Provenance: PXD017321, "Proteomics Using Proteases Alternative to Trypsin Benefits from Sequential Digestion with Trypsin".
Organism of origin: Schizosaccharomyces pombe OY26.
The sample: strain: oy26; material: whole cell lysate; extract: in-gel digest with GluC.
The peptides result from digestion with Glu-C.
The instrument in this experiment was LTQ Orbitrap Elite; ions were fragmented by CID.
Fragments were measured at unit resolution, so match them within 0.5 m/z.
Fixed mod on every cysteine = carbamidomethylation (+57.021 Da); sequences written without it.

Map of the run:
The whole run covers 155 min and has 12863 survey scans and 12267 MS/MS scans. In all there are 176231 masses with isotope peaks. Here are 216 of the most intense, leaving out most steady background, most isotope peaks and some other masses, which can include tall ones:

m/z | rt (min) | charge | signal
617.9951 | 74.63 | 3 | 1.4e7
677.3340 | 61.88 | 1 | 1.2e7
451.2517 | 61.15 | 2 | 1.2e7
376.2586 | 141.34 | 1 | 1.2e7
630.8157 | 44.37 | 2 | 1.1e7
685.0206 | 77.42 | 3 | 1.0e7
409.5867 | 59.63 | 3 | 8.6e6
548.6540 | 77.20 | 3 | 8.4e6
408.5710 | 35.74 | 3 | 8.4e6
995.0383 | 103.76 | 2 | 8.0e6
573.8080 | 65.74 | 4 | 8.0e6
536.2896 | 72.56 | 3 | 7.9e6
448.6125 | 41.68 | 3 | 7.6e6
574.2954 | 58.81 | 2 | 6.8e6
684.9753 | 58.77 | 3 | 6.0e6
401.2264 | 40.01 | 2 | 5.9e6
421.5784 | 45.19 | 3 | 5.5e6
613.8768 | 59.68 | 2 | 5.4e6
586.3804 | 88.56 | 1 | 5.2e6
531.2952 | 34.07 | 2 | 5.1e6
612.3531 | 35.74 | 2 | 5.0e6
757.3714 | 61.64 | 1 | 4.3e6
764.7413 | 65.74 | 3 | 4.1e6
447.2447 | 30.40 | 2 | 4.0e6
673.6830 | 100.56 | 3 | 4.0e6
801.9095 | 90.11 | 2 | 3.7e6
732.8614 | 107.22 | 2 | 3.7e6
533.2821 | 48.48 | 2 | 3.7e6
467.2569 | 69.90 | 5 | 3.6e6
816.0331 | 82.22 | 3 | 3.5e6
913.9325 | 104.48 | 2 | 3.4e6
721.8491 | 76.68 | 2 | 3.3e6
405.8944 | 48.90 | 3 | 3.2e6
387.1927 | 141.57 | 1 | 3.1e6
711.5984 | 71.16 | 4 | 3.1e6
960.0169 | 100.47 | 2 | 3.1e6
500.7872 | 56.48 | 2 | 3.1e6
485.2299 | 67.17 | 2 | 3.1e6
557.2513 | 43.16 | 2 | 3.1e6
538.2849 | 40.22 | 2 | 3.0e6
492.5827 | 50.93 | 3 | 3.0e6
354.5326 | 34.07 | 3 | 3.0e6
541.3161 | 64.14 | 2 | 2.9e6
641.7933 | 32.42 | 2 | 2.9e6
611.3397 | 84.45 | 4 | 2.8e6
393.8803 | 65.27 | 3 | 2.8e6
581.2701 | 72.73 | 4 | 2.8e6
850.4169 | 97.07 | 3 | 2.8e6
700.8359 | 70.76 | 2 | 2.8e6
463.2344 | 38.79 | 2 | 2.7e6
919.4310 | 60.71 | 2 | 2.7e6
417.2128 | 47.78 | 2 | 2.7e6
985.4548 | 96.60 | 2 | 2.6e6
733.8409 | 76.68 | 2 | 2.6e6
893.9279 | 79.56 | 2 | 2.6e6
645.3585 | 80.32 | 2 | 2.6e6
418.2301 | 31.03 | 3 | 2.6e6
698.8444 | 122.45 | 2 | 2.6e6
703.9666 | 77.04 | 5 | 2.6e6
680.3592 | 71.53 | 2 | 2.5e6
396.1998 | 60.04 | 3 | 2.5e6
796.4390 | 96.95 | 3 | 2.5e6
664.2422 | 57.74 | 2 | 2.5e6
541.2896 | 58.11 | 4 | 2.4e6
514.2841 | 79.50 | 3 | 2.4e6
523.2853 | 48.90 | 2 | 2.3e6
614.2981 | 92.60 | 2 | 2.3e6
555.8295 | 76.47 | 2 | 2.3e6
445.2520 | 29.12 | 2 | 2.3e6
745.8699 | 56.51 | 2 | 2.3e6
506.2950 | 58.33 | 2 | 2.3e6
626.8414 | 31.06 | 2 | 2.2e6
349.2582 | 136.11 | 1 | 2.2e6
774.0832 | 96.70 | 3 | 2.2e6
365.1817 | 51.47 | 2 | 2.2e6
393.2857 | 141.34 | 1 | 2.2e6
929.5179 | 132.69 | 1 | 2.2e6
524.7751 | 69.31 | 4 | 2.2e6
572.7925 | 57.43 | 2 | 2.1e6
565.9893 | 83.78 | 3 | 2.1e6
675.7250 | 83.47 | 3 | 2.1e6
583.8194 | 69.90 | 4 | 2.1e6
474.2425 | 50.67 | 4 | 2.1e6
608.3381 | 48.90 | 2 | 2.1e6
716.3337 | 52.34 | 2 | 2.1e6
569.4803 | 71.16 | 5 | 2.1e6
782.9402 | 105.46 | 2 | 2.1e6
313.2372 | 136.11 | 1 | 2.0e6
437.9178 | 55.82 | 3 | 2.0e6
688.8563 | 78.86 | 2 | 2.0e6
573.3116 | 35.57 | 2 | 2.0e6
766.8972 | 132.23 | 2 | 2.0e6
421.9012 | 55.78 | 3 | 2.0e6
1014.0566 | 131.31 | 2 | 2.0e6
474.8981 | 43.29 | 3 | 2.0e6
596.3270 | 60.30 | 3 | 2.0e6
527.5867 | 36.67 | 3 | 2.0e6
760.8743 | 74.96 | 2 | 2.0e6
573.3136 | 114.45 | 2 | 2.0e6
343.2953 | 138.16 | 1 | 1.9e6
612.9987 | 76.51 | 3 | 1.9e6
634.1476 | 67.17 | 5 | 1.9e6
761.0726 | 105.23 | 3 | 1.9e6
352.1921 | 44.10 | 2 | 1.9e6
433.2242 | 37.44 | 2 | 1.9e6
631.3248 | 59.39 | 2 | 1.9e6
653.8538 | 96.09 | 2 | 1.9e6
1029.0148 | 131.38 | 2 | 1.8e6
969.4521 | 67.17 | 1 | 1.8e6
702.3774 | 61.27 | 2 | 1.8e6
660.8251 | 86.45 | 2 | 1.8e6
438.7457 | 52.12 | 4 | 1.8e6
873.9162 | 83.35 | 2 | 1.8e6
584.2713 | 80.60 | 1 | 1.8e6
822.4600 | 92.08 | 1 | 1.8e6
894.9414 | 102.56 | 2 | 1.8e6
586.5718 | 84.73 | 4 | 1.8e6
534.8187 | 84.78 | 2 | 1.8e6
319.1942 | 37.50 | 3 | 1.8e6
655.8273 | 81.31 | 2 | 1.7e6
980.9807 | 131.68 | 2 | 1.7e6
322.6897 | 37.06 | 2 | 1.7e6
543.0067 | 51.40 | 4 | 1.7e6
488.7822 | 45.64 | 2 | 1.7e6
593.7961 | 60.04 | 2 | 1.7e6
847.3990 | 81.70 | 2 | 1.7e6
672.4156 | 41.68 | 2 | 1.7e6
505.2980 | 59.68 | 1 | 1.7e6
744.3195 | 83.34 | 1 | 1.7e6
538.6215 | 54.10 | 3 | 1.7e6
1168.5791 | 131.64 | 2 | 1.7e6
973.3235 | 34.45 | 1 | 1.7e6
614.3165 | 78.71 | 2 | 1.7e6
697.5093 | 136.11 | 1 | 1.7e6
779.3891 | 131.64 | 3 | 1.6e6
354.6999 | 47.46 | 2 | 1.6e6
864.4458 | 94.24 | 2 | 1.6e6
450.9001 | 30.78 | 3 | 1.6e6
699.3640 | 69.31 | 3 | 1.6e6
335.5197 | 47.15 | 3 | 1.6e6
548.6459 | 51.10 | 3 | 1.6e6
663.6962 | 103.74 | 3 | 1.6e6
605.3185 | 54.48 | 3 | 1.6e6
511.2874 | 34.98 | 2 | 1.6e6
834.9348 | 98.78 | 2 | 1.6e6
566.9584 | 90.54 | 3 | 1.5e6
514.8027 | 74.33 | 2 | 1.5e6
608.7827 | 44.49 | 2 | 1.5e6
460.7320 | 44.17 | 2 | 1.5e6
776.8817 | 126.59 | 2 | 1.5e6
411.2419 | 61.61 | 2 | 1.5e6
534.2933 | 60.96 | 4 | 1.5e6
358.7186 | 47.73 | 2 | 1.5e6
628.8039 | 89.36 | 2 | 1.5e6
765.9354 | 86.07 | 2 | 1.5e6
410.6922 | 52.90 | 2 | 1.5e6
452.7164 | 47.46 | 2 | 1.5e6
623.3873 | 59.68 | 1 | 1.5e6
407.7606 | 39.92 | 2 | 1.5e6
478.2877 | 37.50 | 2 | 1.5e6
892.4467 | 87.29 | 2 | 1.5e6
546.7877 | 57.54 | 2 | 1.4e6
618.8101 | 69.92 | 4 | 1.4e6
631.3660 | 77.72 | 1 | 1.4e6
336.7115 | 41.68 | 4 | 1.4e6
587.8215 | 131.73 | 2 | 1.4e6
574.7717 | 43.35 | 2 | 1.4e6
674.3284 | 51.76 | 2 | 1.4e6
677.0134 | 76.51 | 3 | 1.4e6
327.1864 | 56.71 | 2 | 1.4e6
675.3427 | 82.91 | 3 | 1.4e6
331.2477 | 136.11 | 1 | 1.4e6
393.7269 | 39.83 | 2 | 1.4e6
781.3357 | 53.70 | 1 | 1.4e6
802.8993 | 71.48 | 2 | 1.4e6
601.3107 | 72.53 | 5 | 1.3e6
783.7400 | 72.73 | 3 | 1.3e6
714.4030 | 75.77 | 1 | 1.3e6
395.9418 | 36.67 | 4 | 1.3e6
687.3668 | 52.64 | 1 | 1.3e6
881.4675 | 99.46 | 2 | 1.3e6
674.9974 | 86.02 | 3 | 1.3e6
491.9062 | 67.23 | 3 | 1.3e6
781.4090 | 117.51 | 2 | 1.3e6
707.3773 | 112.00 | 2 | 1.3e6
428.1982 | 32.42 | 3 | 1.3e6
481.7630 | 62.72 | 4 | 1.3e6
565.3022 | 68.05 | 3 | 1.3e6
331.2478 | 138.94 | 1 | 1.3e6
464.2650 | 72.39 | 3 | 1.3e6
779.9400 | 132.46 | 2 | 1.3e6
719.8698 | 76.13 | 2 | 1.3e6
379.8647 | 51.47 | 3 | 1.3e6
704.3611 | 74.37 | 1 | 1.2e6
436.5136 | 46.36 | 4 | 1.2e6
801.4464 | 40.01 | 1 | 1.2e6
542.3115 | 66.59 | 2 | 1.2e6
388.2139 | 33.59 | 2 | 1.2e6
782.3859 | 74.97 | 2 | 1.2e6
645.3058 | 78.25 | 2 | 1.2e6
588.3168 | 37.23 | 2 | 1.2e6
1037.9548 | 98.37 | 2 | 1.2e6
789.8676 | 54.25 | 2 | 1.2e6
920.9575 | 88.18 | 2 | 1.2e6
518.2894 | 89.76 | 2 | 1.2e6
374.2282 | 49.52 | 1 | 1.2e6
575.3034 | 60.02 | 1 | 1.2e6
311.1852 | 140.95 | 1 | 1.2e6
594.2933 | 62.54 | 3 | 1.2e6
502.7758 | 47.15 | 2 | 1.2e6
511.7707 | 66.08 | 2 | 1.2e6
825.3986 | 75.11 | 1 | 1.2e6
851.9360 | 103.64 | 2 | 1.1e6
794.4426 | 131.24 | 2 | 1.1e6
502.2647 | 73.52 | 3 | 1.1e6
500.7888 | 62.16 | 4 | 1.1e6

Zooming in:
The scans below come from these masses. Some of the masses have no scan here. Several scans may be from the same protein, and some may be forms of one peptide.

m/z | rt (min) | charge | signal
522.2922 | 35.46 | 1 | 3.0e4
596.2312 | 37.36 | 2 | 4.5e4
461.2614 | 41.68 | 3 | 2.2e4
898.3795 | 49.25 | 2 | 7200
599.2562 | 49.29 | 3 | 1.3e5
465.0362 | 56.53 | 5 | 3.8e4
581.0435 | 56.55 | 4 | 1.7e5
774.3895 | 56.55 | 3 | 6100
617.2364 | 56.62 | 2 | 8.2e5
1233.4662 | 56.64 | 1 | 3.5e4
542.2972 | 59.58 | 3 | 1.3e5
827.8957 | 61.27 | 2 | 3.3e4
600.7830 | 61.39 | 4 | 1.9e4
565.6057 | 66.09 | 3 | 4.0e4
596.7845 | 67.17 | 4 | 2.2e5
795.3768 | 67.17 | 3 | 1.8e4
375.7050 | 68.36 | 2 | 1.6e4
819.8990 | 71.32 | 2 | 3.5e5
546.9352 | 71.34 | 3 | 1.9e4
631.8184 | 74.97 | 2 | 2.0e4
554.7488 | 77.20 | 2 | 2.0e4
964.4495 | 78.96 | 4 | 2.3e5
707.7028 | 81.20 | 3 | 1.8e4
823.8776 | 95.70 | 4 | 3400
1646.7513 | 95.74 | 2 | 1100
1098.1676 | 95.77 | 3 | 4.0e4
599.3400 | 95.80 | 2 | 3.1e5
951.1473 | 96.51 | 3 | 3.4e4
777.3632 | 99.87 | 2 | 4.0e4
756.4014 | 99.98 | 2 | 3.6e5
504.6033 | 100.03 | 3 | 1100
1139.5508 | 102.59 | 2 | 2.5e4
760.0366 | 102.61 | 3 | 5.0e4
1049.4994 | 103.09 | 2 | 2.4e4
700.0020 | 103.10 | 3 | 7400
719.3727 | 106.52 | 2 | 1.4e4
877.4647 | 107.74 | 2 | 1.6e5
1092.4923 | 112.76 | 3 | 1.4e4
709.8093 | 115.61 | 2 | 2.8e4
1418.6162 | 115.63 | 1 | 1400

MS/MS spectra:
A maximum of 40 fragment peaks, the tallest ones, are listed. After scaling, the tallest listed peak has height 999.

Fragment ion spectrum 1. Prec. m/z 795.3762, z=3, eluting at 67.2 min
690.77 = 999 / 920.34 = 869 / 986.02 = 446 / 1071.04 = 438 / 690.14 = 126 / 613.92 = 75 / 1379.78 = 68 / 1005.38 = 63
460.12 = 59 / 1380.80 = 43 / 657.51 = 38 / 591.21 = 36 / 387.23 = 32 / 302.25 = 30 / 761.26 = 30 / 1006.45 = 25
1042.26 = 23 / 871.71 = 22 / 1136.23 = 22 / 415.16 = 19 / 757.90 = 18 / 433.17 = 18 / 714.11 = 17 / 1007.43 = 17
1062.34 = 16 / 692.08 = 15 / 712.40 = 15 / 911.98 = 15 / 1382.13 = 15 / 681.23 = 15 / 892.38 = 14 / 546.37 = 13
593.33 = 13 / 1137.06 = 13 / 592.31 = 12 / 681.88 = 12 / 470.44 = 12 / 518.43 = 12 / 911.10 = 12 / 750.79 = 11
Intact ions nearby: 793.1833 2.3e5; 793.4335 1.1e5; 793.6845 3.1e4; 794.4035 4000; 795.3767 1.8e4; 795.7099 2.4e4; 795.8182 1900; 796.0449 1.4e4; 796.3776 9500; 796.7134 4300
Peak labels: 1379.78 is y12+, 690.77 is y12++, 871.71 is y15++, 920.34 is y16++, 613.92 is y16+++, 657.51 is y17+++, 1042.26 is y18++, 1136.23 is y20++, 302.25 is b3+, 1005.38 is b9+, 591.21 is b11-H2O++, 387.23 is a4+, 1006.45 is b9+ iso1, 1380.80 is y12+ iso1
Peptide: IMGIMPCSDPPRHDTARTISE (probable, 90%)

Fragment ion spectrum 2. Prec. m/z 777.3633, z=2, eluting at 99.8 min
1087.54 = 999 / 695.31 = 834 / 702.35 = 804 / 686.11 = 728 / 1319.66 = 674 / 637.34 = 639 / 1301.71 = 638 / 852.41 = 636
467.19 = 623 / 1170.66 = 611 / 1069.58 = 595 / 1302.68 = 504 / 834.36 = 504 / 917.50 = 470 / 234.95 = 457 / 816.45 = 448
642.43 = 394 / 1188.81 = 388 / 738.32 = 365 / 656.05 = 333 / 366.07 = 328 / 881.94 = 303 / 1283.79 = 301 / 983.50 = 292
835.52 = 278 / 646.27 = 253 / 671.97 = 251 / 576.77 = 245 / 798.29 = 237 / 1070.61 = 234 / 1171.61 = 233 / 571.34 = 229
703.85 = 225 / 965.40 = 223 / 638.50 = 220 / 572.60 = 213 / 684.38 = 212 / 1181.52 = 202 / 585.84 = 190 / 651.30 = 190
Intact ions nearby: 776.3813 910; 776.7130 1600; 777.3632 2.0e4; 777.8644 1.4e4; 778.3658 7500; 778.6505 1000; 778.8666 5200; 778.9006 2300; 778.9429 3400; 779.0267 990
Peak labels: 366.07 is y3+, 467.19 is y4+, 637.34 is y6+, 738.32 is y7+, 852.41 is y8+, 983.50 is y9+, 571.34 is b5+, 702.35 is b6+, 816.45 is b7+, 917.50 is b8+, 1087.54 is b10+, 1319.66 is b12+, 965.40 is y9-H2O+, 1181.52 is y11-H2O+, 684.38 is b6-H2O+, 798.29 is b7-H2O+, 1069.58 is b10-H2O+, 638.50 is y6+ iso1, 1070.61 is b10-H2O+ iso1
Peptide: LLQTDMNTGLTMSE (secure, 99%)

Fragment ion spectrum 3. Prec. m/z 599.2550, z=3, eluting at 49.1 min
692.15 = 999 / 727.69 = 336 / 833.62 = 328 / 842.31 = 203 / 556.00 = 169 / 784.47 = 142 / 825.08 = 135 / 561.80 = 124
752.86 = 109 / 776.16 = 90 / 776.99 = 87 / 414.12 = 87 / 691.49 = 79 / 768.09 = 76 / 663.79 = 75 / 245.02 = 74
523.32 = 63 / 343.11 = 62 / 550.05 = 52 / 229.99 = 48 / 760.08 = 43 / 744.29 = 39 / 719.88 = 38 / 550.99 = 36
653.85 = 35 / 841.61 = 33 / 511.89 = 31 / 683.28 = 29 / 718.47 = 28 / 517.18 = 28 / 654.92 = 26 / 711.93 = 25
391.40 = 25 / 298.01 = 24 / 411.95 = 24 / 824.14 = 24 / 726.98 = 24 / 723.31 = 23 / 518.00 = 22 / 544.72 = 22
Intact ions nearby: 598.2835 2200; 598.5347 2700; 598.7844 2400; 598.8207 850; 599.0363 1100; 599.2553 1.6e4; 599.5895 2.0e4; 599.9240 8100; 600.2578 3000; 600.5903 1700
Peak labels: 245.02 is y2+, 692.15 is y12++, 727.69 is y13++, 784.47 is y14++, 842.31 is y15++, 561.80 is y15+++, 343.11 is b3+, 414.12 is b4+, 776.16 is b14++, 825.08 is b15++, 298.01 is y3-H2O+
Peptide: (+42.01)-ADNAGEYHDAEKHAPE (secure, 99%)

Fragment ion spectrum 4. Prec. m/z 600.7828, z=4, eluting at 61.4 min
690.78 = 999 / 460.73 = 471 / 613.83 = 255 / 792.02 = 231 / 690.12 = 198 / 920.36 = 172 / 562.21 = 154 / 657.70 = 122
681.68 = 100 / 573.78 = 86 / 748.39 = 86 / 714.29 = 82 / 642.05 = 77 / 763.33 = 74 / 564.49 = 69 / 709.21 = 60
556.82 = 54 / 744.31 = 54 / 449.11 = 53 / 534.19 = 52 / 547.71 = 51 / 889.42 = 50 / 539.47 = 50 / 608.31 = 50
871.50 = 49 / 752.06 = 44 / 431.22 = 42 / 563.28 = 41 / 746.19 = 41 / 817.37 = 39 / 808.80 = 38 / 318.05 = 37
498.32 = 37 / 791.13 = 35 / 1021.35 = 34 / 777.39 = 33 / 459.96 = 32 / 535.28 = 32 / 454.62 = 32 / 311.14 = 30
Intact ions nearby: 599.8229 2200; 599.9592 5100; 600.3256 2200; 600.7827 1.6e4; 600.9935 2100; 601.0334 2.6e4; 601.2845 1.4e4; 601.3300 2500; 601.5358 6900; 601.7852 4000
Compared with scan 1, the neutral mass is about 16.00 Da heavier. The peaks in common include scan 1's y12++, y15++, y16++, y16+++ and y17+++. Shifted by that mass: that scan's b3+ to 318.05, b9+ to 1021.35.
Peak labels: 449.11 is y4+, 777.39 is y7+, 642.05 is y11++, 690.78 is y12++, 460.73 is y12+++, 871.50 is y15++, 920.36 is y16++, 613.83 is y16+++, 657.70 is y17+++, 714.29 is y19+++, 318.05 is b3+, 562.21 is b5+, 1021.35 is b9+, 681.68 is y12-H2O++ or y12-NH3++, 563.28 is b5+ iso1
Peptide: IM(+15.99)GIMPCSDPPRHDTARTISE (probable, 90%); alternatively IMGIM(+15.99)PCSDPPRHDTARTISE (outside chance, 5%)
The doubt is over which residue is modified.

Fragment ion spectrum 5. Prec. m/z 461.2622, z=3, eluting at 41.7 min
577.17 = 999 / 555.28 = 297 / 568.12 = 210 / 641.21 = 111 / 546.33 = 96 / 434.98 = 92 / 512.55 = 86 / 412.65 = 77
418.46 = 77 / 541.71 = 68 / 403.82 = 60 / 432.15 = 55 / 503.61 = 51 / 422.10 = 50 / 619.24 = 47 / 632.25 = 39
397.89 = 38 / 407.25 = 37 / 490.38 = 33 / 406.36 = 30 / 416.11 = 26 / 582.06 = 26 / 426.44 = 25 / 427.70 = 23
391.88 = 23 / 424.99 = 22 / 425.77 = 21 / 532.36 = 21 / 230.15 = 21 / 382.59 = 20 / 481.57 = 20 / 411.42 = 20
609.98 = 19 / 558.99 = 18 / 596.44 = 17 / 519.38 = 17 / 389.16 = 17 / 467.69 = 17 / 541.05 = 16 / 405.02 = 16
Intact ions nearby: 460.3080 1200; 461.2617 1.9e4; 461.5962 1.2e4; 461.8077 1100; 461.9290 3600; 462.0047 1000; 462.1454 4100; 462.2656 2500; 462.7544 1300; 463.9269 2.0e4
Peak labels: none made
Peptide: none found

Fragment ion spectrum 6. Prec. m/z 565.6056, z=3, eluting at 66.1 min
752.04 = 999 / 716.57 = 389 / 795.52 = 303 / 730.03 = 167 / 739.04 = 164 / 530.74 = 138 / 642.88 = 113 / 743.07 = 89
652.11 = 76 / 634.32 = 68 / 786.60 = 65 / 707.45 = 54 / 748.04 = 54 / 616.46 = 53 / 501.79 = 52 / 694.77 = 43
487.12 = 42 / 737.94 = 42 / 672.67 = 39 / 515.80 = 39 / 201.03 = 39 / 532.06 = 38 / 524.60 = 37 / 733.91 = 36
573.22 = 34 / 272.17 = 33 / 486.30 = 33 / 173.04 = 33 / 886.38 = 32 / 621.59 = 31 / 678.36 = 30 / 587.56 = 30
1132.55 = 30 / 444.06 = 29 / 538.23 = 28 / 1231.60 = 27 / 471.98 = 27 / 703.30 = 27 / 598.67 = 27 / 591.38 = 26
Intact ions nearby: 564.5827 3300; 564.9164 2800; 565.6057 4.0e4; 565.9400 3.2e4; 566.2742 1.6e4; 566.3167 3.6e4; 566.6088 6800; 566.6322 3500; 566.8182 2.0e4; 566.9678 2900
Peak labels: 748.04 is y14++, 201.03 is b2+, 272.17 is b3+, 642.88 is b12++, 716.57 is b13++, 752.04 is b14++, 795.52 is b15++, 591.38 is y6-H2O+, 703.30 is y13-H2O++, 739.04 is y14-H2O++, 743.07 is b14-H2O++, 173.04 is a2+, 530.74 is b15+++ or y15-H2O+++
Peptide: SLAVDKHYGDPTFASS (probable, 90%)

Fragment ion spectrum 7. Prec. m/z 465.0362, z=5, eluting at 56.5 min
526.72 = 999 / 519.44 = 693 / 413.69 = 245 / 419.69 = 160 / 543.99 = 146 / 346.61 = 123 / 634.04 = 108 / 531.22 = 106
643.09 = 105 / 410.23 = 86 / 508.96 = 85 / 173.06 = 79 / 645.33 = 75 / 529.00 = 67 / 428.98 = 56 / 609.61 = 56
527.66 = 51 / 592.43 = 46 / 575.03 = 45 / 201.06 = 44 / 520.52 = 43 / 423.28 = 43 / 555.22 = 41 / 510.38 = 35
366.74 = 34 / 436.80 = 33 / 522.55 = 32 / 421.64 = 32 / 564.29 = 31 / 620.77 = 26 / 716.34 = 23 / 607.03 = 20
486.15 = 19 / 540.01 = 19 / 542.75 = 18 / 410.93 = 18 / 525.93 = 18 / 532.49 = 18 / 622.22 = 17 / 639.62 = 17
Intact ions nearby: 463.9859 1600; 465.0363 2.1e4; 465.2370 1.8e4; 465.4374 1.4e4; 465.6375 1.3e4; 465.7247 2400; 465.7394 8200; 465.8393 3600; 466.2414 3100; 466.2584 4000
Compared with scan 6, this peptide measures about 626.35 Da heavier. Shared peaks include that scan's b2+, b12++ and b13++.
Peak labels: 645.33 is y6+, 366.74 is y7++, 410.23 is y8++, 519.44 is y10++, 201.06 is b2+, 543.99 is b10++, 592.43 is b11++, 643.09 is b12++, 716.34 is b13++, 634.04 is b12-H2O++, 173.06 is a2+
Peptide: SLAVDKHYGDPTFASSGVKRGE (probable, 90%)

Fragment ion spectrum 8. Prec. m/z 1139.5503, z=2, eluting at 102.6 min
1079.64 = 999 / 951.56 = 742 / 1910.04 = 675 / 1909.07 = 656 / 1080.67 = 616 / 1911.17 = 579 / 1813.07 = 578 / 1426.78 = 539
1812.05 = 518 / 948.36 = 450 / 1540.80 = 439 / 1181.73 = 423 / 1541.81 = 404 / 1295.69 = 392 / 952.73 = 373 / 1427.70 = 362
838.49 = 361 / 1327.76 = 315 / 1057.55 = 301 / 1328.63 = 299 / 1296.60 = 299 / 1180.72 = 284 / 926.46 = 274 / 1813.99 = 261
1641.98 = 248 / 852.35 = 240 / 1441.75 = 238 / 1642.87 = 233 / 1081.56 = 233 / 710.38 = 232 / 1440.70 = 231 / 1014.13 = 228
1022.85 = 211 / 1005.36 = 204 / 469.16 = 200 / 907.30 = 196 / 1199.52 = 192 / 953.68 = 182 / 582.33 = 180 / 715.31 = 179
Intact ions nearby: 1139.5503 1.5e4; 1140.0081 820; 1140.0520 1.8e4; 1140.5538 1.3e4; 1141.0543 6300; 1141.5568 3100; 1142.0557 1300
Against scan 2, this peptide measures about 724.37 Da heavier. Shared peaks include that scan's y8+. Moved by the same mass: that scan's b5+ to 1295.69 (b12+ here), b6+ to 1426.78 (b13+ here), b7+ to 1540.80 (b14+ here), b8+ to 1641.98 (b15+ here).
Peak labels: 852.35 is y8+, 1199.52 is y11+, 1327.76 is y12+, 1440.70 is y13+, 1909.07 is y17+, 838.49 is b8+, 951.56 is b9+, 1079.64 is b10+, 1180.72 is b11+, 1295.69 is b12+, 1426.78 is b13+, 1540.80 is b14+, 1641.98 is b15+, 1022.85 is b19++, 1812.05 is b17+ or y16+, 952.73 is b9+ iso1, 1080.67 is b10+ iso1, 1296.60 is b12+ iso1, 1328.63 is y12+ iso1, 1427.70 is b13+ iso1, 1441.75 is y13+ iso1, 1541.81 is b14+ iso1, 1642.87 is b15+ iso1, 1910.04 is y17+ iso1
Peptide: AKAVPEELLQTDMNTGLTMSE (secure, 99%)

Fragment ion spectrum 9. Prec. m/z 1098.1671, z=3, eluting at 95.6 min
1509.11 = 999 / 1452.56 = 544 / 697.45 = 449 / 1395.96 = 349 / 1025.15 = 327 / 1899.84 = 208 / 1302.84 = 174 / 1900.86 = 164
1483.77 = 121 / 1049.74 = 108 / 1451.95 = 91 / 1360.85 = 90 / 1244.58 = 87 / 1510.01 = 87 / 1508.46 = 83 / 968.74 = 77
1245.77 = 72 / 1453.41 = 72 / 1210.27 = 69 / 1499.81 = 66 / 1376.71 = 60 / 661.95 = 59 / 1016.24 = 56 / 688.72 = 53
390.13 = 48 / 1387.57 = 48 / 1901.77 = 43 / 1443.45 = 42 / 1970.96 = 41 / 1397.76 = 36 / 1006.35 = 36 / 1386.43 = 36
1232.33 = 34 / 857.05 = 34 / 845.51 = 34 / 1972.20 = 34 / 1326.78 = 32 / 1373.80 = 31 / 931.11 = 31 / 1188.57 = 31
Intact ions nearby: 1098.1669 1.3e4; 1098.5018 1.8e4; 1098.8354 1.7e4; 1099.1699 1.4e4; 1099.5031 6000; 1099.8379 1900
Peak labels: 390.13 is y3+, 1244.58 is y11+, 1373.80 is y12+, 1899.84 is y17+, 1970.96 is y18+, 1386.43 is y26++, 661.95 is b13++, 697.45 is b14++, 845.51 is b17++, 1025.15 is b20++, 1188.57 is b23++, 1302.84 is b25++, 1395.96 is b27++, 1452.56 is b28++, 1509.11 is b29++, 1376.71 is b14-NH3+, 1016.24 is b20-H2O++, 1499.81 is b29-H2O++, 1245.77 is y11+ iso1, 1900.86 is y17+ iso1
Peptide: QQAPPPQQPAHAAAPAQDDEPDDDIDALIEE (probable, 90%)

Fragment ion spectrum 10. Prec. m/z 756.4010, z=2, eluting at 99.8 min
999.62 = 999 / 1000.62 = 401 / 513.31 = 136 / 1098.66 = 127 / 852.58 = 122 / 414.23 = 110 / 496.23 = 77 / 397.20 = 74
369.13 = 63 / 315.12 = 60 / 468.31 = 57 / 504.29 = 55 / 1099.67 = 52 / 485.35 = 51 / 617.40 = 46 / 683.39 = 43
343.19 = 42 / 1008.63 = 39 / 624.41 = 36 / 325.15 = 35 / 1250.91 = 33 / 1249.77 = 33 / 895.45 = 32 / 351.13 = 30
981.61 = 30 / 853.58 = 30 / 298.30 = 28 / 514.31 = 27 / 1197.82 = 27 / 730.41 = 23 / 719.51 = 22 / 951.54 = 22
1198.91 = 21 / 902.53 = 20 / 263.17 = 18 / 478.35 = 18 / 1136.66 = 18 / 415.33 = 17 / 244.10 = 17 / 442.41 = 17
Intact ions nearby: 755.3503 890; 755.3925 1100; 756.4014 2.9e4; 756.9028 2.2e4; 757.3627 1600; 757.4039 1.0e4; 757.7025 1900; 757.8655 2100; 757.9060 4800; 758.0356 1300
Peak labels: 263.17 is y2+, 504.29 is y4+, 617.40 is y5+, 730.41 is y6+, 902.53 is y8+, 999.62 is y9+, 1098.66 is y10+, 1197.82 is y11+, 315.12 is b3+, 414.23 is b4+, 513.31 is b5+, 895.45 is b9+, 1008.63 is b10+, 1136.66 is b11+, 1249.77 is b12+, 981.61 is y9-H2O+, 397.20 is b4-NH3+, 496.23 is b5-NH3+, 485.35 is a5+, 415.33 is b4+ iso1, 514.31 is b5+ iso1, 1000.62 is y9+ iso1, 1099.67 is y10+ iso1, 1198.91 is y11+ iso1
Peptide: ANEVVPGDILKLDE (secure, 99%)

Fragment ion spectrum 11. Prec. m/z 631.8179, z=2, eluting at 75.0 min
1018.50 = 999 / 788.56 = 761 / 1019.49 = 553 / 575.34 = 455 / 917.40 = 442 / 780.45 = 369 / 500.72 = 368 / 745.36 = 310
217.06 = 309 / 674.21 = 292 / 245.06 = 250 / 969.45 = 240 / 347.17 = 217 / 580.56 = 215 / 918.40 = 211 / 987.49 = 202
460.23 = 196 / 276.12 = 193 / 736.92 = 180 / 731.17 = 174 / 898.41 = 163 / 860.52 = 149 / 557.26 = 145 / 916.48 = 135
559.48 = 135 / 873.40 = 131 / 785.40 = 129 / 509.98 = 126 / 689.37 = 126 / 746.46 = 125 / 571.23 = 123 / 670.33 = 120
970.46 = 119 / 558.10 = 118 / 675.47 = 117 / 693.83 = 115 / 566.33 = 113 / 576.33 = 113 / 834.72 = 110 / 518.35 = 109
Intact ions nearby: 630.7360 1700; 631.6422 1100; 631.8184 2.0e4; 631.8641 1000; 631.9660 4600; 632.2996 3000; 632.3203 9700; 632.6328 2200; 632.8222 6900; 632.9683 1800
Peak labels: 276.12 is y2+, 347.17 is y3+, 460.23 is y4+, 575.34 is y5+, 674.21 is y6+, 745.36 is y7+, 860.52 is y8+, 917.40 is y9+, 1018.50 is y10+, 509.98 is y10++, 566.33 is y11++, 245.06 is b2+, 518.35 is b5+, 916.48 is b9+, 987.49 is b10+, 500.72 is y10-H2O++, 571.23 is b6-H2O+, 670.33 is b7-H2O+, 785.40 is b8-H2O+, 898.41 is b9-H2O+, 969.45 is b10-H2O+, 217.06 is a2+, 557.26 is y5-H2O+ or y11-H2O++, 576.33 is y5+ iso1, 746.46 is y7+ iso1, 918.40 is y9+ iso1, 970.46 is b10-H2O+ iso1, 1019.49 is y10+ iso1
Peptide: MLTGDAVDIAKE (secure, 99%)

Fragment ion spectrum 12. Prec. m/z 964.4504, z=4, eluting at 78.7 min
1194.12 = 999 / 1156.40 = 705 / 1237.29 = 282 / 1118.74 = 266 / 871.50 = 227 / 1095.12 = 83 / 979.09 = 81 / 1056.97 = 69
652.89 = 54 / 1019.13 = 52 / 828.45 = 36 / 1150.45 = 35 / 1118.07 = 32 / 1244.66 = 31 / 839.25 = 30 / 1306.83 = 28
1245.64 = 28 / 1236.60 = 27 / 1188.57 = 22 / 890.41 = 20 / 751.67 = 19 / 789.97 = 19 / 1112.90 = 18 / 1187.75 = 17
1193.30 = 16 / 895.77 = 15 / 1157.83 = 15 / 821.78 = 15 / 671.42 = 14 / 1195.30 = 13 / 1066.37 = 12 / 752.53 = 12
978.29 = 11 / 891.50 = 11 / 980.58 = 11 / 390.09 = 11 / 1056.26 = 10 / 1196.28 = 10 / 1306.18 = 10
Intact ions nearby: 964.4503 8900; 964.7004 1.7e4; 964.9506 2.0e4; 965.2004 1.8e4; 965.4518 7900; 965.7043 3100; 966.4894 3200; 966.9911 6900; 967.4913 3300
Peak labels: none made
Peptide: not identified

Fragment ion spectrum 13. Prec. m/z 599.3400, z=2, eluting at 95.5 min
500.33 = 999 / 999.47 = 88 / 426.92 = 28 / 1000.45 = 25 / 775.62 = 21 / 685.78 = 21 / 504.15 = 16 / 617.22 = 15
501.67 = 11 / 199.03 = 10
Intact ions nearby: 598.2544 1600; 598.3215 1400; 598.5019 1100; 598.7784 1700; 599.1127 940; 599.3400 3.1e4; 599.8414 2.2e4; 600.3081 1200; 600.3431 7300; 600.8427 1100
Relative to scan 10, the neutral mass is about 314.12 Da lighter. Recurring here: that scan's y4+, y5+ and y9+. Moved by the same mass: scan 10's b5+ to 199.03 (b2+ here).
Peak labels: 504.15 is y4+, 617.22 is y5+, 999.47 is y9+, 500.33 is y9++, 199.03 is b2+, 1000.45 is y9+ iso1
Peptide: VVPGDILKLDE (probable, 90%)

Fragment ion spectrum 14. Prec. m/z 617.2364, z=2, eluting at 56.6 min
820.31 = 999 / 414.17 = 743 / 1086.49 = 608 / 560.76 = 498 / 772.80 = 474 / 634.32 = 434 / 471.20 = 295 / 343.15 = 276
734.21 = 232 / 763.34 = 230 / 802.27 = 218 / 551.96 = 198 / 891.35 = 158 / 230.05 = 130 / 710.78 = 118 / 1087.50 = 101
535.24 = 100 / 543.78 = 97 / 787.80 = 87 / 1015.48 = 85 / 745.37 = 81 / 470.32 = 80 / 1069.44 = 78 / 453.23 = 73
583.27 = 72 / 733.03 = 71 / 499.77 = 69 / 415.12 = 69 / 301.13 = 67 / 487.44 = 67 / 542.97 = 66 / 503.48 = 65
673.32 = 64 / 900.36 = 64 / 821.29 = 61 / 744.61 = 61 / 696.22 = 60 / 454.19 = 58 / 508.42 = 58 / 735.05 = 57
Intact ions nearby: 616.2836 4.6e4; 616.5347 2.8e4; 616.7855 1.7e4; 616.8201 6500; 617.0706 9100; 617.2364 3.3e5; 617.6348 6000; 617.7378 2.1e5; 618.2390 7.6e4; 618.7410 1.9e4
Compared with scan 3, this peptide measures about 562.28 Da lighter. Recurring here: scan 3's b3+ and b4+. Moved by the same mass, divided by the ion's charge: scan 3's b15++ to 543.78 (b10++ here), y14++ to 503.48 (y9++ here), y15++ to 560.76 (y10++ here).
Peak labels: 634.32 is y5+, 820.31 is y7+, 891.35 is y8+, 503.48 is y9++, 560.76 is y10++, 343.15 is b3+, 414.17 is b4+, 900.36 is b8+, 1015.48 is b9+, 1086.49 is b10+, 543.78 is b10++, 802.27 is y7-H2O+, 551.96 is y10-H2O++, 583.27 is b6-NH3+, 1069.44 is b10-NH3+, 471.20 is y4+ or b5+, 745.37 is b7-H2O+ or y6-H2O+, 763.34 is y6+ or b7+, 415.12 is b4+ iso1, 821.29 is y7+ iso1, 1087.50 is b10+ iso1
Peptide: (+42.01)-ADNAGEYHDAE (secure, 99%)

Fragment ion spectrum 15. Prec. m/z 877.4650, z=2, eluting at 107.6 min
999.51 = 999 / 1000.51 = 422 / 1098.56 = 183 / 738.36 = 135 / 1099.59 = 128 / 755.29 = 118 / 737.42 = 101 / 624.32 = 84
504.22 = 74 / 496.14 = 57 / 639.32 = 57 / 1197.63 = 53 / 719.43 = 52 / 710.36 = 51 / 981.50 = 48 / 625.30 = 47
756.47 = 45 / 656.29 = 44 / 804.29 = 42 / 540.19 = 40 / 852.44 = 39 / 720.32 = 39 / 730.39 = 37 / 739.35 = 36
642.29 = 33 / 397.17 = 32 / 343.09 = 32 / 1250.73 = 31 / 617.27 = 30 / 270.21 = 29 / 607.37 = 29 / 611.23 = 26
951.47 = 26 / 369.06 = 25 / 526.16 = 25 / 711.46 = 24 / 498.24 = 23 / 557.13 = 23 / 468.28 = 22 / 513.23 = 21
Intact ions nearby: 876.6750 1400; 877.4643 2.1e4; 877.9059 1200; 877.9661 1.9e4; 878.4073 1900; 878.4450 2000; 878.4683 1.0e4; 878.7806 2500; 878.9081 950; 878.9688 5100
Compared with scan 10, this peptide measures about 242.13 Da heavier. Recurring here: scan 10's y4+, y5+, y6+, y9+, y10+ and y11+. Shifted by that mass: that scan's b3+ to 557.13 (b5+ here), b4+ to 656.29 (b6+ here), b5+ to 755.29 (b7+ here), b10+ to 1250.73 (b12+ here).
Peak labels: 504.22 is y4+, 617.27 is y5+, 730.39 is y6+, 999.51 is y9+, 1098.56 is y10+, 1197.63 is y11+, 557.13 is b5+, 656.29 is b6+, 755.29 is b7+, 852.44 is b8+, 1250.73 is b12+, 981.50 is y9-H2O+, 540.19 is b5-NH3+, 639.32 is b6-NH3+, 737.42 is b7-H2O+, 738.36 is b7-NH3+, 739.35 is b7-NH3+ iso1, 1000.51 is y9+ iso1, 1099.59 is y10+ iso1
Peptide: LEANEVVPGDILKLDE (secure, 99%)

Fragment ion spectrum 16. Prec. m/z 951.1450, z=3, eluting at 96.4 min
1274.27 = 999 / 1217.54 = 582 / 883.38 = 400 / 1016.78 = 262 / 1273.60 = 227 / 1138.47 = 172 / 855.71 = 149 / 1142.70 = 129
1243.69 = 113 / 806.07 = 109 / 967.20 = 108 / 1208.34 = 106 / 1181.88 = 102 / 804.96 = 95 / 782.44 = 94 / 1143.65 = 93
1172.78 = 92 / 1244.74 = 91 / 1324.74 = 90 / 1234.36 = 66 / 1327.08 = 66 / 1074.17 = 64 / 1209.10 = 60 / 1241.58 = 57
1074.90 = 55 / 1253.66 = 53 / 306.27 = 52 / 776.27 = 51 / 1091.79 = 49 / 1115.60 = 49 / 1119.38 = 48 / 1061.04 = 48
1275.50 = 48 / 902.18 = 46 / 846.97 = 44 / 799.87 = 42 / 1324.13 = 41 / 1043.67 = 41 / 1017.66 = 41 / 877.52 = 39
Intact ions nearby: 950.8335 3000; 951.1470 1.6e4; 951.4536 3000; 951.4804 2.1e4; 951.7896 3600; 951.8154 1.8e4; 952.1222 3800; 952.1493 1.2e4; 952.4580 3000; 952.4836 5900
Peak labels: 306.27 is y3+, 804.96 is y15++, 855.71 is y16++, 1061.04 is y20++, 1234.36 is y23++, 1043.67 is b10+, 1142.70 is b11+, 1243.69 is b12+, 967.20 is b18++, 1016.78 is b19++, 1074.17 is b20++, 1138.47 is b21++, 1181.88 is b22++, 1217.54 is b23++, 1273.60 is b24++, 1324.13 is b25++, 883.38 is b25+++, 1172.78 is b22-H2O++, 1208.34 is b23-H2O++, 806.07 is b23-H2O+++ or b23-NH3+++, 1143.65 is b11+ iso1, 1244.74 is b12+ iso1
Peptide: GTIICADGRVVTPDVHLQVDQSAITGE (secure, 99%)

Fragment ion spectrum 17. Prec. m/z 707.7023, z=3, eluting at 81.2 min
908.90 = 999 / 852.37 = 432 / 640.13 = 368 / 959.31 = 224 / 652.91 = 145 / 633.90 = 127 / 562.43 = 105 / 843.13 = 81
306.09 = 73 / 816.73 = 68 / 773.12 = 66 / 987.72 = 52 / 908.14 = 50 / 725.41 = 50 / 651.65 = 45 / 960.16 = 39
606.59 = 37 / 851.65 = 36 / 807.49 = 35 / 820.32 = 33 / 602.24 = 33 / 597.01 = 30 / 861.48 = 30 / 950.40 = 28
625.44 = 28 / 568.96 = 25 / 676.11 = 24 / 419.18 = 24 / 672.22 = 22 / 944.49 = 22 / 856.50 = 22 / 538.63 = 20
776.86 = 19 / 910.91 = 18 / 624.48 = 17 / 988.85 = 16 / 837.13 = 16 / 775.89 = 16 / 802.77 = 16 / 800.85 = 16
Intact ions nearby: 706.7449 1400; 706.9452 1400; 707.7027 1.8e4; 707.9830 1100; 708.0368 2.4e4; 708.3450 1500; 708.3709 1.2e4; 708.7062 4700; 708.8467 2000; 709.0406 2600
Against scan 16, this peptide measures about 730.33 Da lighter. Shared peaks include that scan's y3+. Moved by the same mass, divided by the ion's charge: scan 16's b21++ to 773.12 (b14++ here), b23++ to 852.37 (b16++ here), b24++ to 908.90 (b17++ here), b25++ to 959.31 (b18++ here).
Peak labels: 306.09 is y3+, 419.18 is y4+, 820.32 is y8+, 725.41 is b7+, 773.12 is b14++, 852.37 is b16++, 908.90 is b17++, 959.31 is b18++, 987.72 is b19++, 944.49 is b9-NH3+, 843.13 is b16-H2O++, 562.43 is b16-H2O+++, 633.90 is b18-H2O+++, 652.91 is b19-H2O+++, 640.13 is b18+++ or y12-H2O++
Peptide: GRVVTPDVHLQVDQSAITGE (probable, 90%)

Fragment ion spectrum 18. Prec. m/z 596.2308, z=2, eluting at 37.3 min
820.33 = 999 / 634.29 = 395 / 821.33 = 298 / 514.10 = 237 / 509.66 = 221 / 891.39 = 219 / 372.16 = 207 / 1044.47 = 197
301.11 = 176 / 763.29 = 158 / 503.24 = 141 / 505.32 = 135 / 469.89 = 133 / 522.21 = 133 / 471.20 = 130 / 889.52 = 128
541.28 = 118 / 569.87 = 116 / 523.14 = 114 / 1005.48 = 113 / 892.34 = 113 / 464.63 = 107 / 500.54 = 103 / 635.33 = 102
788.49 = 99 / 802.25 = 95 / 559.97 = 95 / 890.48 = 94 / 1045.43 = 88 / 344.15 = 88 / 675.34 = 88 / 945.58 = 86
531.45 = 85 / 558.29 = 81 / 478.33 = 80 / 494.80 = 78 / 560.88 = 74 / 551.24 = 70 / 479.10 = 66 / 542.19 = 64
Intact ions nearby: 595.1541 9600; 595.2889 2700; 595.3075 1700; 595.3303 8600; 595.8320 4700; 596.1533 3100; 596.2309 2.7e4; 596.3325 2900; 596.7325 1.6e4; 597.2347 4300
Relative to scan 14, the neutral mass is about 42.01 Da lighter. Recurring here: that scan's y5+, y7+, y8+ and y9++. Shifted by that mass: scan 14's b3+ to 301.11, b4+ to 372.16, b10+ to 1044.47.
Peak labels: 471.20 is y4+, 634.29 is y5+, 763.29 is y6+, 820.33 is y7+, 891.39 is y8+, 1005.48 is y9+, 503.24 is y9++, 301.11 is b3+, 372.16 is b4+, 558.29 is b6+, 1044.47 is b10+, 541.28 is b6-NH3+, 344.15 is a4+, 635.33 is y5+ iso1, 821.33 is y7+ iso1, 892.34 is y8+ iso1, 1045.43 is b10+ iso1
Peptide: ADNAGEYHDAE (secure, 99%)

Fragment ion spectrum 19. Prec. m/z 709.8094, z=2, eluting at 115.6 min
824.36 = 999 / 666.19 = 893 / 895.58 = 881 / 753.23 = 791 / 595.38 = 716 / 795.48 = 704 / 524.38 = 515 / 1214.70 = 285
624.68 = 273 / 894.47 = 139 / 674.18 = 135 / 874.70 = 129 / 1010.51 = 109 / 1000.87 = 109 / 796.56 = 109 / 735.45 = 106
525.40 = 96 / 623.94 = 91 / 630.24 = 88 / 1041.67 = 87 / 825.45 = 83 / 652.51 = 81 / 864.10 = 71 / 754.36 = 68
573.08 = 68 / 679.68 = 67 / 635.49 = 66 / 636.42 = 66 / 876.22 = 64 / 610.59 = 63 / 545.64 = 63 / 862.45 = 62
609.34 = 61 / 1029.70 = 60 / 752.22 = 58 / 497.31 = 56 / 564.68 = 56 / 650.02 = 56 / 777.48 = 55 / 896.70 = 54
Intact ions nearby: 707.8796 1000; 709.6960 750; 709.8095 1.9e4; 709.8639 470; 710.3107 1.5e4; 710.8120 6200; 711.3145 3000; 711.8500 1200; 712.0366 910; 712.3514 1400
Peak labels: 524.38 is y5+, 595.38 is y6+, 666.19 is y7+, 795.48 is y8+, 894.47 is y9+, 1041.67 is y10+, 624.68 is b5+, 753.23 is b6+, 824.36 is b7+, 895.58 is b8+, 1010.51 is b9+, 1214.70 is b11+, 777.48 is y8-H2O+, 735.45 is b6-H2O+, 497.31 is a4+, 754.36 is b6+ iso1, 796.56 is y8+ iso1, 825.45 is b7+ iso1, 896.70 is b8+ iso1
Peptide: VYDFVEAADGFGE (secure, 99%)

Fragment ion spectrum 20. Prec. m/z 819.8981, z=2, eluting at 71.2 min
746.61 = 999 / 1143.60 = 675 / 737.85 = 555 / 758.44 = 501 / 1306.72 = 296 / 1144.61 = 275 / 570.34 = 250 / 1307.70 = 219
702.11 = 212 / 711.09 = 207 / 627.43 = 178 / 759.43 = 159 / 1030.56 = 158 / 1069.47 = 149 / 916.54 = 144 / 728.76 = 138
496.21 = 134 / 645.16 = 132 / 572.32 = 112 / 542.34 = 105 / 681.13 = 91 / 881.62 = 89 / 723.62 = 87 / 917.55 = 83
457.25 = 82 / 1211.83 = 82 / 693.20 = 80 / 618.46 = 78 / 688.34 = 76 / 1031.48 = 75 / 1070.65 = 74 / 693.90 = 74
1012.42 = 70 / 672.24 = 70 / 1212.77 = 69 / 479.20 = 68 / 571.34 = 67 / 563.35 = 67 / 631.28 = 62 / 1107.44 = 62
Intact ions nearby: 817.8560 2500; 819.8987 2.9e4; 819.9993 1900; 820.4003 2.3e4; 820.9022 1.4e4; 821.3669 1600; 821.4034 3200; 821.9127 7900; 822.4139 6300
Peak labels: 496.21 is y4+, 881.62 is y8+, 1069.47 is y10+, 457.25 is b4+, 570.34 is b5+, 627.43 is b6+, 758.44 is b7+, 916.54 is b9+, 1030.56 is b10+, 1143.60 is b11+, 572.32 is b11++, 1306.72 is b12+, 711.09 is b13++, 746.61 is b14++, 479.20 is y4-NH3+, 563.35 is b11-H2O++, 542.34 is a5+, 571.34 is b5+ iso1, 759.43 is b7+ iso1, 917.55 is b9+ iso1, 1031.48 is b10+ iso1, 1070.65 is y10+ iso1, 1144.61 is b11+ iso1, 1307.70 is b12+ iso1
Peptide: TARQLGMGTNIYNAE (secure, 99%)

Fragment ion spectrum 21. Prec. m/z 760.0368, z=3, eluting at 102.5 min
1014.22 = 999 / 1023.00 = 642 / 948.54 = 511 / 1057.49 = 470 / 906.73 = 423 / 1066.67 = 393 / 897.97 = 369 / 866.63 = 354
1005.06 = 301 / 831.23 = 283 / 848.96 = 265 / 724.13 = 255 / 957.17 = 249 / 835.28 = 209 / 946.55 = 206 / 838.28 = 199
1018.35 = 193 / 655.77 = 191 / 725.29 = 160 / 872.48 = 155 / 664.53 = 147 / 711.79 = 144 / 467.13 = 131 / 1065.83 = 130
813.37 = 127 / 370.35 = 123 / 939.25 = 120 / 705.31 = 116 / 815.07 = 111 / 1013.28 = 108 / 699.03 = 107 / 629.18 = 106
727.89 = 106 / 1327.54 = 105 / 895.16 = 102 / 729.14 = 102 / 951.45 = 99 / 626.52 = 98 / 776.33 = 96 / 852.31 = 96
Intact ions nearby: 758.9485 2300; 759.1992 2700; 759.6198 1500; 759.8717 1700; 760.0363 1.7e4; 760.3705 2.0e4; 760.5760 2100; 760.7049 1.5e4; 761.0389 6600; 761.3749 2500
Same neutral mass as scan 8, at another charge and at about the same time. Shared peaks include that scan's b8+, b9+, b19++, y8+ and y12+.
Peak labels: 852.31 is y8+, 1327.54 is y12+, 370.35 is b4+, 838.28 is b8+, 951.45 is b9+, 906.73 is b17++, 957.17 is b18++, 1023.00 is b19++, 1065.83 is b20++, 835.28 is y8-NH3+, 467.13 is y4+ or b5+, 1057.49 is b20-NH3++ or b20-H2O++
Peptide: AKAVPEELLQTDMNTGLTMSE (secure, 99%)

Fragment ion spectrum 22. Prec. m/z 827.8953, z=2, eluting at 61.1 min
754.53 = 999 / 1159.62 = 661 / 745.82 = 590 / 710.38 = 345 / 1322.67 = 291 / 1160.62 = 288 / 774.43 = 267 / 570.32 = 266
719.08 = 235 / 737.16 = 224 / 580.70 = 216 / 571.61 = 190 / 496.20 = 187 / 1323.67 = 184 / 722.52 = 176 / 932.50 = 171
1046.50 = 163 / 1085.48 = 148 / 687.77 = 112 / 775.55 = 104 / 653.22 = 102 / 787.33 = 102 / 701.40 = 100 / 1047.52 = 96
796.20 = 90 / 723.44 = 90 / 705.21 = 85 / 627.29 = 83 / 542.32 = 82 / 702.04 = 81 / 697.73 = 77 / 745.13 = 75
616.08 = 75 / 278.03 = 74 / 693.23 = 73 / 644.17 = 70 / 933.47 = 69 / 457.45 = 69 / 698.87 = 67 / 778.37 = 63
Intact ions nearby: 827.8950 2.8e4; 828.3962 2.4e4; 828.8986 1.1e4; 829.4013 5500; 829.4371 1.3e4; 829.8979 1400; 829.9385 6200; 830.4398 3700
Compared with scan 20, the neutral mass is about 15.99 Da heavier. The peaks in common include scan 20's b4+, b5+, b6+ and y4+. Shifted by that mass: scan 20's b7+ to 774.43, b9+ to 932.50, b10+ to 1046.50, b11+ to 1159.62, b12+ to 1322.67.
Peak labels: 496.20 is y4+, 1085.48 is y10+, 457.45 is b4+, 570.32 is b5+, 627.29 is b6+, 774.43 is b7+, 932.50 is b9+, 1046.50 is b10+, 1159.62 is b11+, 1322.67 is b12+, 719.08 is b13++, 754.53 is b14++, 542.32 is a5+, 775.55 is b7+ iso1, 933.47 is b9+ iso1, 1047.52 is b10+ iso1, 1160.62 is b11+ iso1, 1323.67 is b12+ iso1
Peptide: TARQLGM(+15.99)GTNIYNAE (secure, 99%)

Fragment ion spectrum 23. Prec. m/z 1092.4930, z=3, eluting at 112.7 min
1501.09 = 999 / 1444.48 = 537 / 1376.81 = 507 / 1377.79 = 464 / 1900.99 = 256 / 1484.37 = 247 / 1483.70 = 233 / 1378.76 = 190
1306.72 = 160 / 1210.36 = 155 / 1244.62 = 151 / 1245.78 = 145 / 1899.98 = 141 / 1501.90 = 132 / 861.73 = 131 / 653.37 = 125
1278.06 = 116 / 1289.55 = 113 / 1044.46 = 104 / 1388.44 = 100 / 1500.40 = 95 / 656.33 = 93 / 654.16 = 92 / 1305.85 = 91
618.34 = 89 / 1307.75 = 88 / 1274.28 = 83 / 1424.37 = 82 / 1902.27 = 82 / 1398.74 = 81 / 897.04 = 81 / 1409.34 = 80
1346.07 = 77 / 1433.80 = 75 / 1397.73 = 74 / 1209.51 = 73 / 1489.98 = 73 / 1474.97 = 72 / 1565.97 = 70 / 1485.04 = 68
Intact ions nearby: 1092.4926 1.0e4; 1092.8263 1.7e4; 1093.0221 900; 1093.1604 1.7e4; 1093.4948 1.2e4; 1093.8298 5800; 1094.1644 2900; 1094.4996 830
Relative to scan 9, this peptide measures about 17.02 Da lighter. Shared peaks include that scan's y11+ and y17+. Shifted by that mass, divided by the ion's charge: scan 9's b13++ to 653.37, b29++ to 1500.40.
Peak labels: 1244.62 is y11+, 1899.98 is y17+, 1209.51 is y23++, 1305.85 is b13+, 653.37 is b13++, 1376.81 is b14+, 1500.40 is b29++, 1245.78 is y11+ iso1, 1377.79 is b14+ iso1
Peptide: (-17.03)-QQAPPPQQPAHAAAPAQDDEPDDDIDALIEE (uncertain, 60%)

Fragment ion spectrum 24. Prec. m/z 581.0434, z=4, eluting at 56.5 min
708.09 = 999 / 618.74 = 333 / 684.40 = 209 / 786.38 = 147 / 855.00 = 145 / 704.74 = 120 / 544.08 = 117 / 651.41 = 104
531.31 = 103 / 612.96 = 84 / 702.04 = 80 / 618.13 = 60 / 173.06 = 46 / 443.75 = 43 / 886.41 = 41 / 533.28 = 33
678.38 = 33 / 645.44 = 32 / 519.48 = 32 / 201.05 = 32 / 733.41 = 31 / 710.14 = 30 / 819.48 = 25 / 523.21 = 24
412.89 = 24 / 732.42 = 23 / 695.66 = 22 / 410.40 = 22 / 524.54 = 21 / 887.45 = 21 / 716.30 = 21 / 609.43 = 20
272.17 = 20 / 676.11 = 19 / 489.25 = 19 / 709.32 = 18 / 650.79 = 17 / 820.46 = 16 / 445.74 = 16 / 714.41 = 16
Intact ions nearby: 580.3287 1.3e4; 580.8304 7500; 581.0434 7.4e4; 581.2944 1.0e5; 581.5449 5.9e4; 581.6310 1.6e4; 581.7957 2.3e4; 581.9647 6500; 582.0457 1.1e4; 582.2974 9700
Same neutral mass as scan 7, at another charge and at about the same time. Recurring here: scan 7's b2+, b10++, b13++, y6+, y8++ and y10++.
Peak labels: 645.44 is y6+, 732.42 is y7+, 819.48 is y8+, 410.40 is y8++, 519.48 is y10++, 618.74 is y12++, 704.74 is y14++, 612.96 is y17+++, 651.41 is y18+++, 684.40 is y19+++, 201.05 is b2+, 272.17 is b3+, 544.08 is b10++, 716.30 is b13++, 733.41 is b7-H2O+, 173.06 is a2+, 708.09 is y20+++ or b13-NH3++, 820.46 is y8+ iso1
Peptide: SLAVDKHYGDPTFASSGVKRGE (secure, 99%)

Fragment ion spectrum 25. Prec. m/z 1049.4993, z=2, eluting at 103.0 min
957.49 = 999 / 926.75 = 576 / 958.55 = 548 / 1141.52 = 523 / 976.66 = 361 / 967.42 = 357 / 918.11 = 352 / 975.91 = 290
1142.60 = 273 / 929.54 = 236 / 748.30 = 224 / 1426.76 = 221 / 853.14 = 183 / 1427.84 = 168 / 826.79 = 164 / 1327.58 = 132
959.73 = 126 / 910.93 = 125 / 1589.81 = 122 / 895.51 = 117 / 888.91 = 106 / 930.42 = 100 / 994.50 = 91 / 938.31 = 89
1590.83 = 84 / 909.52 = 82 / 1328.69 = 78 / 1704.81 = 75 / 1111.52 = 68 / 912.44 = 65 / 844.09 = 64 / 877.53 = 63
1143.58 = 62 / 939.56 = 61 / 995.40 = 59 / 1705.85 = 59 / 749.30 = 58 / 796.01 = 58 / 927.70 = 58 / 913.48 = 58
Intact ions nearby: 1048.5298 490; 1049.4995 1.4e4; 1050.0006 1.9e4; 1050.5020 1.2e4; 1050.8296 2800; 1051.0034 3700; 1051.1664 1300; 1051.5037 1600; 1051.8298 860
Peak labels: 1141.52 is y10+, 957.49 is b10+, 1111.52 is b12+, 1327.58 is b14+, 1426.76 is b15+, 1589.81 is b16+, 1704.81 is b17+, 853.14 is b17++, 926.75 is b18++, 975.91 is b19++, 929.54 is a10+, 958.55 is b10+ iso1, 1142.60 is y10+ iso1, 1328.69 is b14+ iso1, 1427.84 is b15+ iso1, 1590.83 is b16+ iso1, 1705.85 is b17+ iso1
Peptide: RLGLTGGGNMPGSEVYDFVE (probable, 90%)

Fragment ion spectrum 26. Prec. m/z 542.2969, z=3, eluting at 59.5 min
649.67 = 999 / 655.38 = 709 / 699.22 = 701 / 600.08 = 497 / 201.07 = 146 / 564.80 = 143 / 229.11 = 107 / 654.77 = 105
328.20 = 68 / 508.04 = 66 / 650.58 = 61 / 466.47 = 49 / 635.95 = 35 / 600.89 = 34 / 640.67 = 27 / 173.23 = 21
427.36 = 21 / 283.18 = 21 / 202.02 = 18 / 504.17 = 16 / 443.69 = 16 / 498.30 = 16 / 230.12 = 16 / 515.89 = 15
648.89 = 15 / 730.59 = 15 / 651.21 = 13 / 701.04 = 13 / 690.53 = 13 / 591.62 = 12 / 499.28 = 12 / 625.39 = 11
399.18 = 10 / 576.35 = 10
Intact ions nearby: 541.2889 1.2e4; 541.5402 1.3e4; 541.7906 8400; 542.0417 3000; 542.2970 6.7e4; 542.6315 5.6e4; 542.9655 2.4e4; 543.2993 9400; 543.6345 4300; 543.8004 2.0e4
Peak labels: 508.04 is y8++, 600.08 is y10++, 649.67 is y11++, 699.22 is y12++, 466.47 is y12+++, 229.11 is b2+, 328.20 is b3+, 427.36 is b4+, 201.07 is a2+
Peptide: DLVVALQRTSTRHE (secure, 99%)

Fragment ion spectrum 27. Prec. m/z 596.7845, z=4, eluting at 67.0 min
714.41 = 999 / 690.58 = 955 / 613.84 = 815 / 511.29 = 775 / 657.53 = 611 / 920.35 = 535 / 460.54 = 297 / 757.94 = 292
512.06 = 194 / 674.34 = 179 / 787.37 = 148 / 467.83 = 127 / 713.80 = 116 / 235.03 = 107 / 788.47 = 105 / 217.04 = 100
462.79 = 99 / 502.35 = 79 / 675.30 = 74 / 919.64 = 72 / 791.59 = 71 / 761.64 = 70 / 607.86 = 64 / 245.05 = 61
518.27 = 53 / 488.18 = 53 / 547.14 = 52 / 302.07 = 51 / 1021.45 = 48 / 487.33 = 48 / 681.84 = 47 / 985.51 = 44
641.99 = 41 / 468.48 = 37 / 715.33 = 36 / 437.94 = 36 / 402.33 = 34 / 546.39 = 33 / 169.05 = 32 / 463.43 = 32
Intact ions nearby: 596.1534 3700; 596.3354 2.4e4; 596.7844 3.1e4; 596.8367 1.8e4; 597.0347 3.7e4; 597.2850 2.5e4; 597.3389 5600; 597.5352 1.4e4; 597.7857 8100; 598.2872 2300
Same neutral mass as scan 1, in a different charge state and at about the same time. Recurring here: scan 1's b3+, y12++, y16++, y16+++ and y17+++.
Peak labels: 235.03 is y2+, 641.99 is y11++, 690.58 is y12++, 460.54 is y12+++, 791.59 is y14++, 920.35 is y16++, 613.84 is y16+++, 985.51 is y17++, 657.53 is y17+++, 714.41 is y19+++, 757.94 is y20+++, 245.05 is b2+, 302.07 is b3+, 546.39 is b5+, 518.27 is a5+, 217.04 is a2+ or y2-H2O+
Peptide: IMGIMPCSDPPRHDTARTISE (probable, 90%)

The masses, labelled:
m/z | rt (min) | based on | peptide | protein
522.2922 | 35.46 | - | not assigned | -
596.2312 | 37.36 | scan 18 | ADNAGEYHDAE | pma1
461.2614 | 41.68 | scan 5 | not assigned | -
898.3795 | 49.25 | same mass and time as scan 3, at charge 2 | (+42.01)-ADNAGEYHDAEKHAPE | pma1
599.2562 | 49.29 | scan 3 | (+42.01)-ADNAGEYHDAEKHAPE | pma1
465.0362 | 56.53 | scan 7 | SLAVDKHYGDPTFASSGVKRGE | pma1
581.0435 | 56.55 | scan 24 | SLAVDKHYGDPTFASSGVKRGE | pma1
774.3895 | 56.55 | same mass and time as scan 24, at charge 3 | SLAVDKHYGDPTFASSGVKRGE | pma1
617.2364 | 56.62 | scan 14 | (+42.01)-ADNAGEYHDAE | pma1
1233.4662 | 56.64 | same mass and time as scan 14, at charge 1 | (+42.01)-ADNAGEYHDAE | pma1
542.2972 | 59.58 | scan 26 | DLVVALQRTSTRHE | pma1
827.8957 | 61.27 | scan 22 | TARQLGM(+15.99)GTNIYNAE | pma1
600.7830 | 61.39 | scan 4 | IM(+15.99)GIMPCSDPPRHDTARTISE (site uncertain) | pma1
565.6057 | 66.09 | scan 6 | SLAVDKHYGDPTFASS | pma1
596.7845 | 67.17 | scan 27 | IMGIMPCSDPPRHDTARTISE | pma1
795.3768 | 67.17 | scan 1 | IMGIMPCSDPPRHDTARTISE | pma1
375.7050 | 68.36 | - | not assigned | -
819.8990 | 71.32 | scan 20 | TARQLGMGTNIYNAE | pma1
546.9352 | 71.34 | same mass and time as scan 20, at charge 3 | TARQLGMGTNIYNAE | pma1
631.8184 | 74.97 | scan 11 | MLTGDAVDIAKE | pma1
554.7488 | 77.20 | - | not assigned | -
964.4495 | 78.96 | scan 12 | not assigned | -
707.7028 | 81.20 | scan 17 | GRVVTPDVHLQVDQSAITGE | pma1
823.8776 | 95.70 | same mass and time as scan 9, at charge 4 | QQAPPPQQPAHAAAPAQDDEPDDDIDALIEE | pma1
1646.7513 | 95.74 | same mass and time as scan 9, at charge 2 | QQAPPPQQPAHAAAPAQDDEPDDDIDALIEE | pma1
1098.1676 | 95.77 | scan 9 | QQAPPPQQPAHAAAPAQDDEPDDDIDALIEE | pma1
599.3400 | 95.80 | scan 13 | VVPGDILKLDE | pma1
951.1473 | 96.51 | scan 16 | GTIICADGRVVTPDVHLQVDQSAITGE | pma1
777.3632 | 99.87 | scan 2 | LLQTDMNTGLTMSE | pma1
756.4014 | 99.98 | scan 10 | ANEVVPGDILKLDE | pma1
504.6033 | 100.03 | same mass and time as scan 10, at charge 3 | ANEVVPGDILKLDE | pma1
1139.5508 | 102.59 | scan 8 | AKAVPEELLQTDMNTGLTMSE | pma1
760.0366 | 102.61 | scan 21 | AKAVPEELLQTDMNTGLTMSE | pma1
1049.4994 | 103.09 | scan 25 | RLGLTGGGNMPGSEVYDFVE | pma1
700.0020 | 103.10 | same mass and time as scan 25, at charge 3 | RLGLTGGGNMPGSEVYDFVE | pma1
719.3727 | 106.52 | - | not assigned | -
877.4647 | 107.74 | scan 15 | LEANEVVPGDILKLDE | pma1
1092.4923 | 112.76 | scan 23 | (-17.03)-QQAPPPQQPAHAAAPAQDDEPDDDIDALIEE (uncertain) | pma1, if the peptide is right
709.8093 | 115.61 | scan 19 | VYDFVEAADGFGE | pma1
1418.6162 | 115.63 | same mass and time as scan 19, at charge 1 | VYDFVEAADGFGE | pma1

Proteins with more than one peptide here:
- Scans 1, 2, 3, 4, 6, 7, 8, 9, 10, 11, 13, 14, 15, 16, 17, 18, 19, 20, 21, 22, 24, 25, 26 and 27: 18 peptides of Plasma membrane ATPase 1 (pma1, P09627). These scans cover residues 2-48, 70-90, 189-253, 524-544, 554-607 and 902-915 of its 919 residues. Scan 23 may belong here too.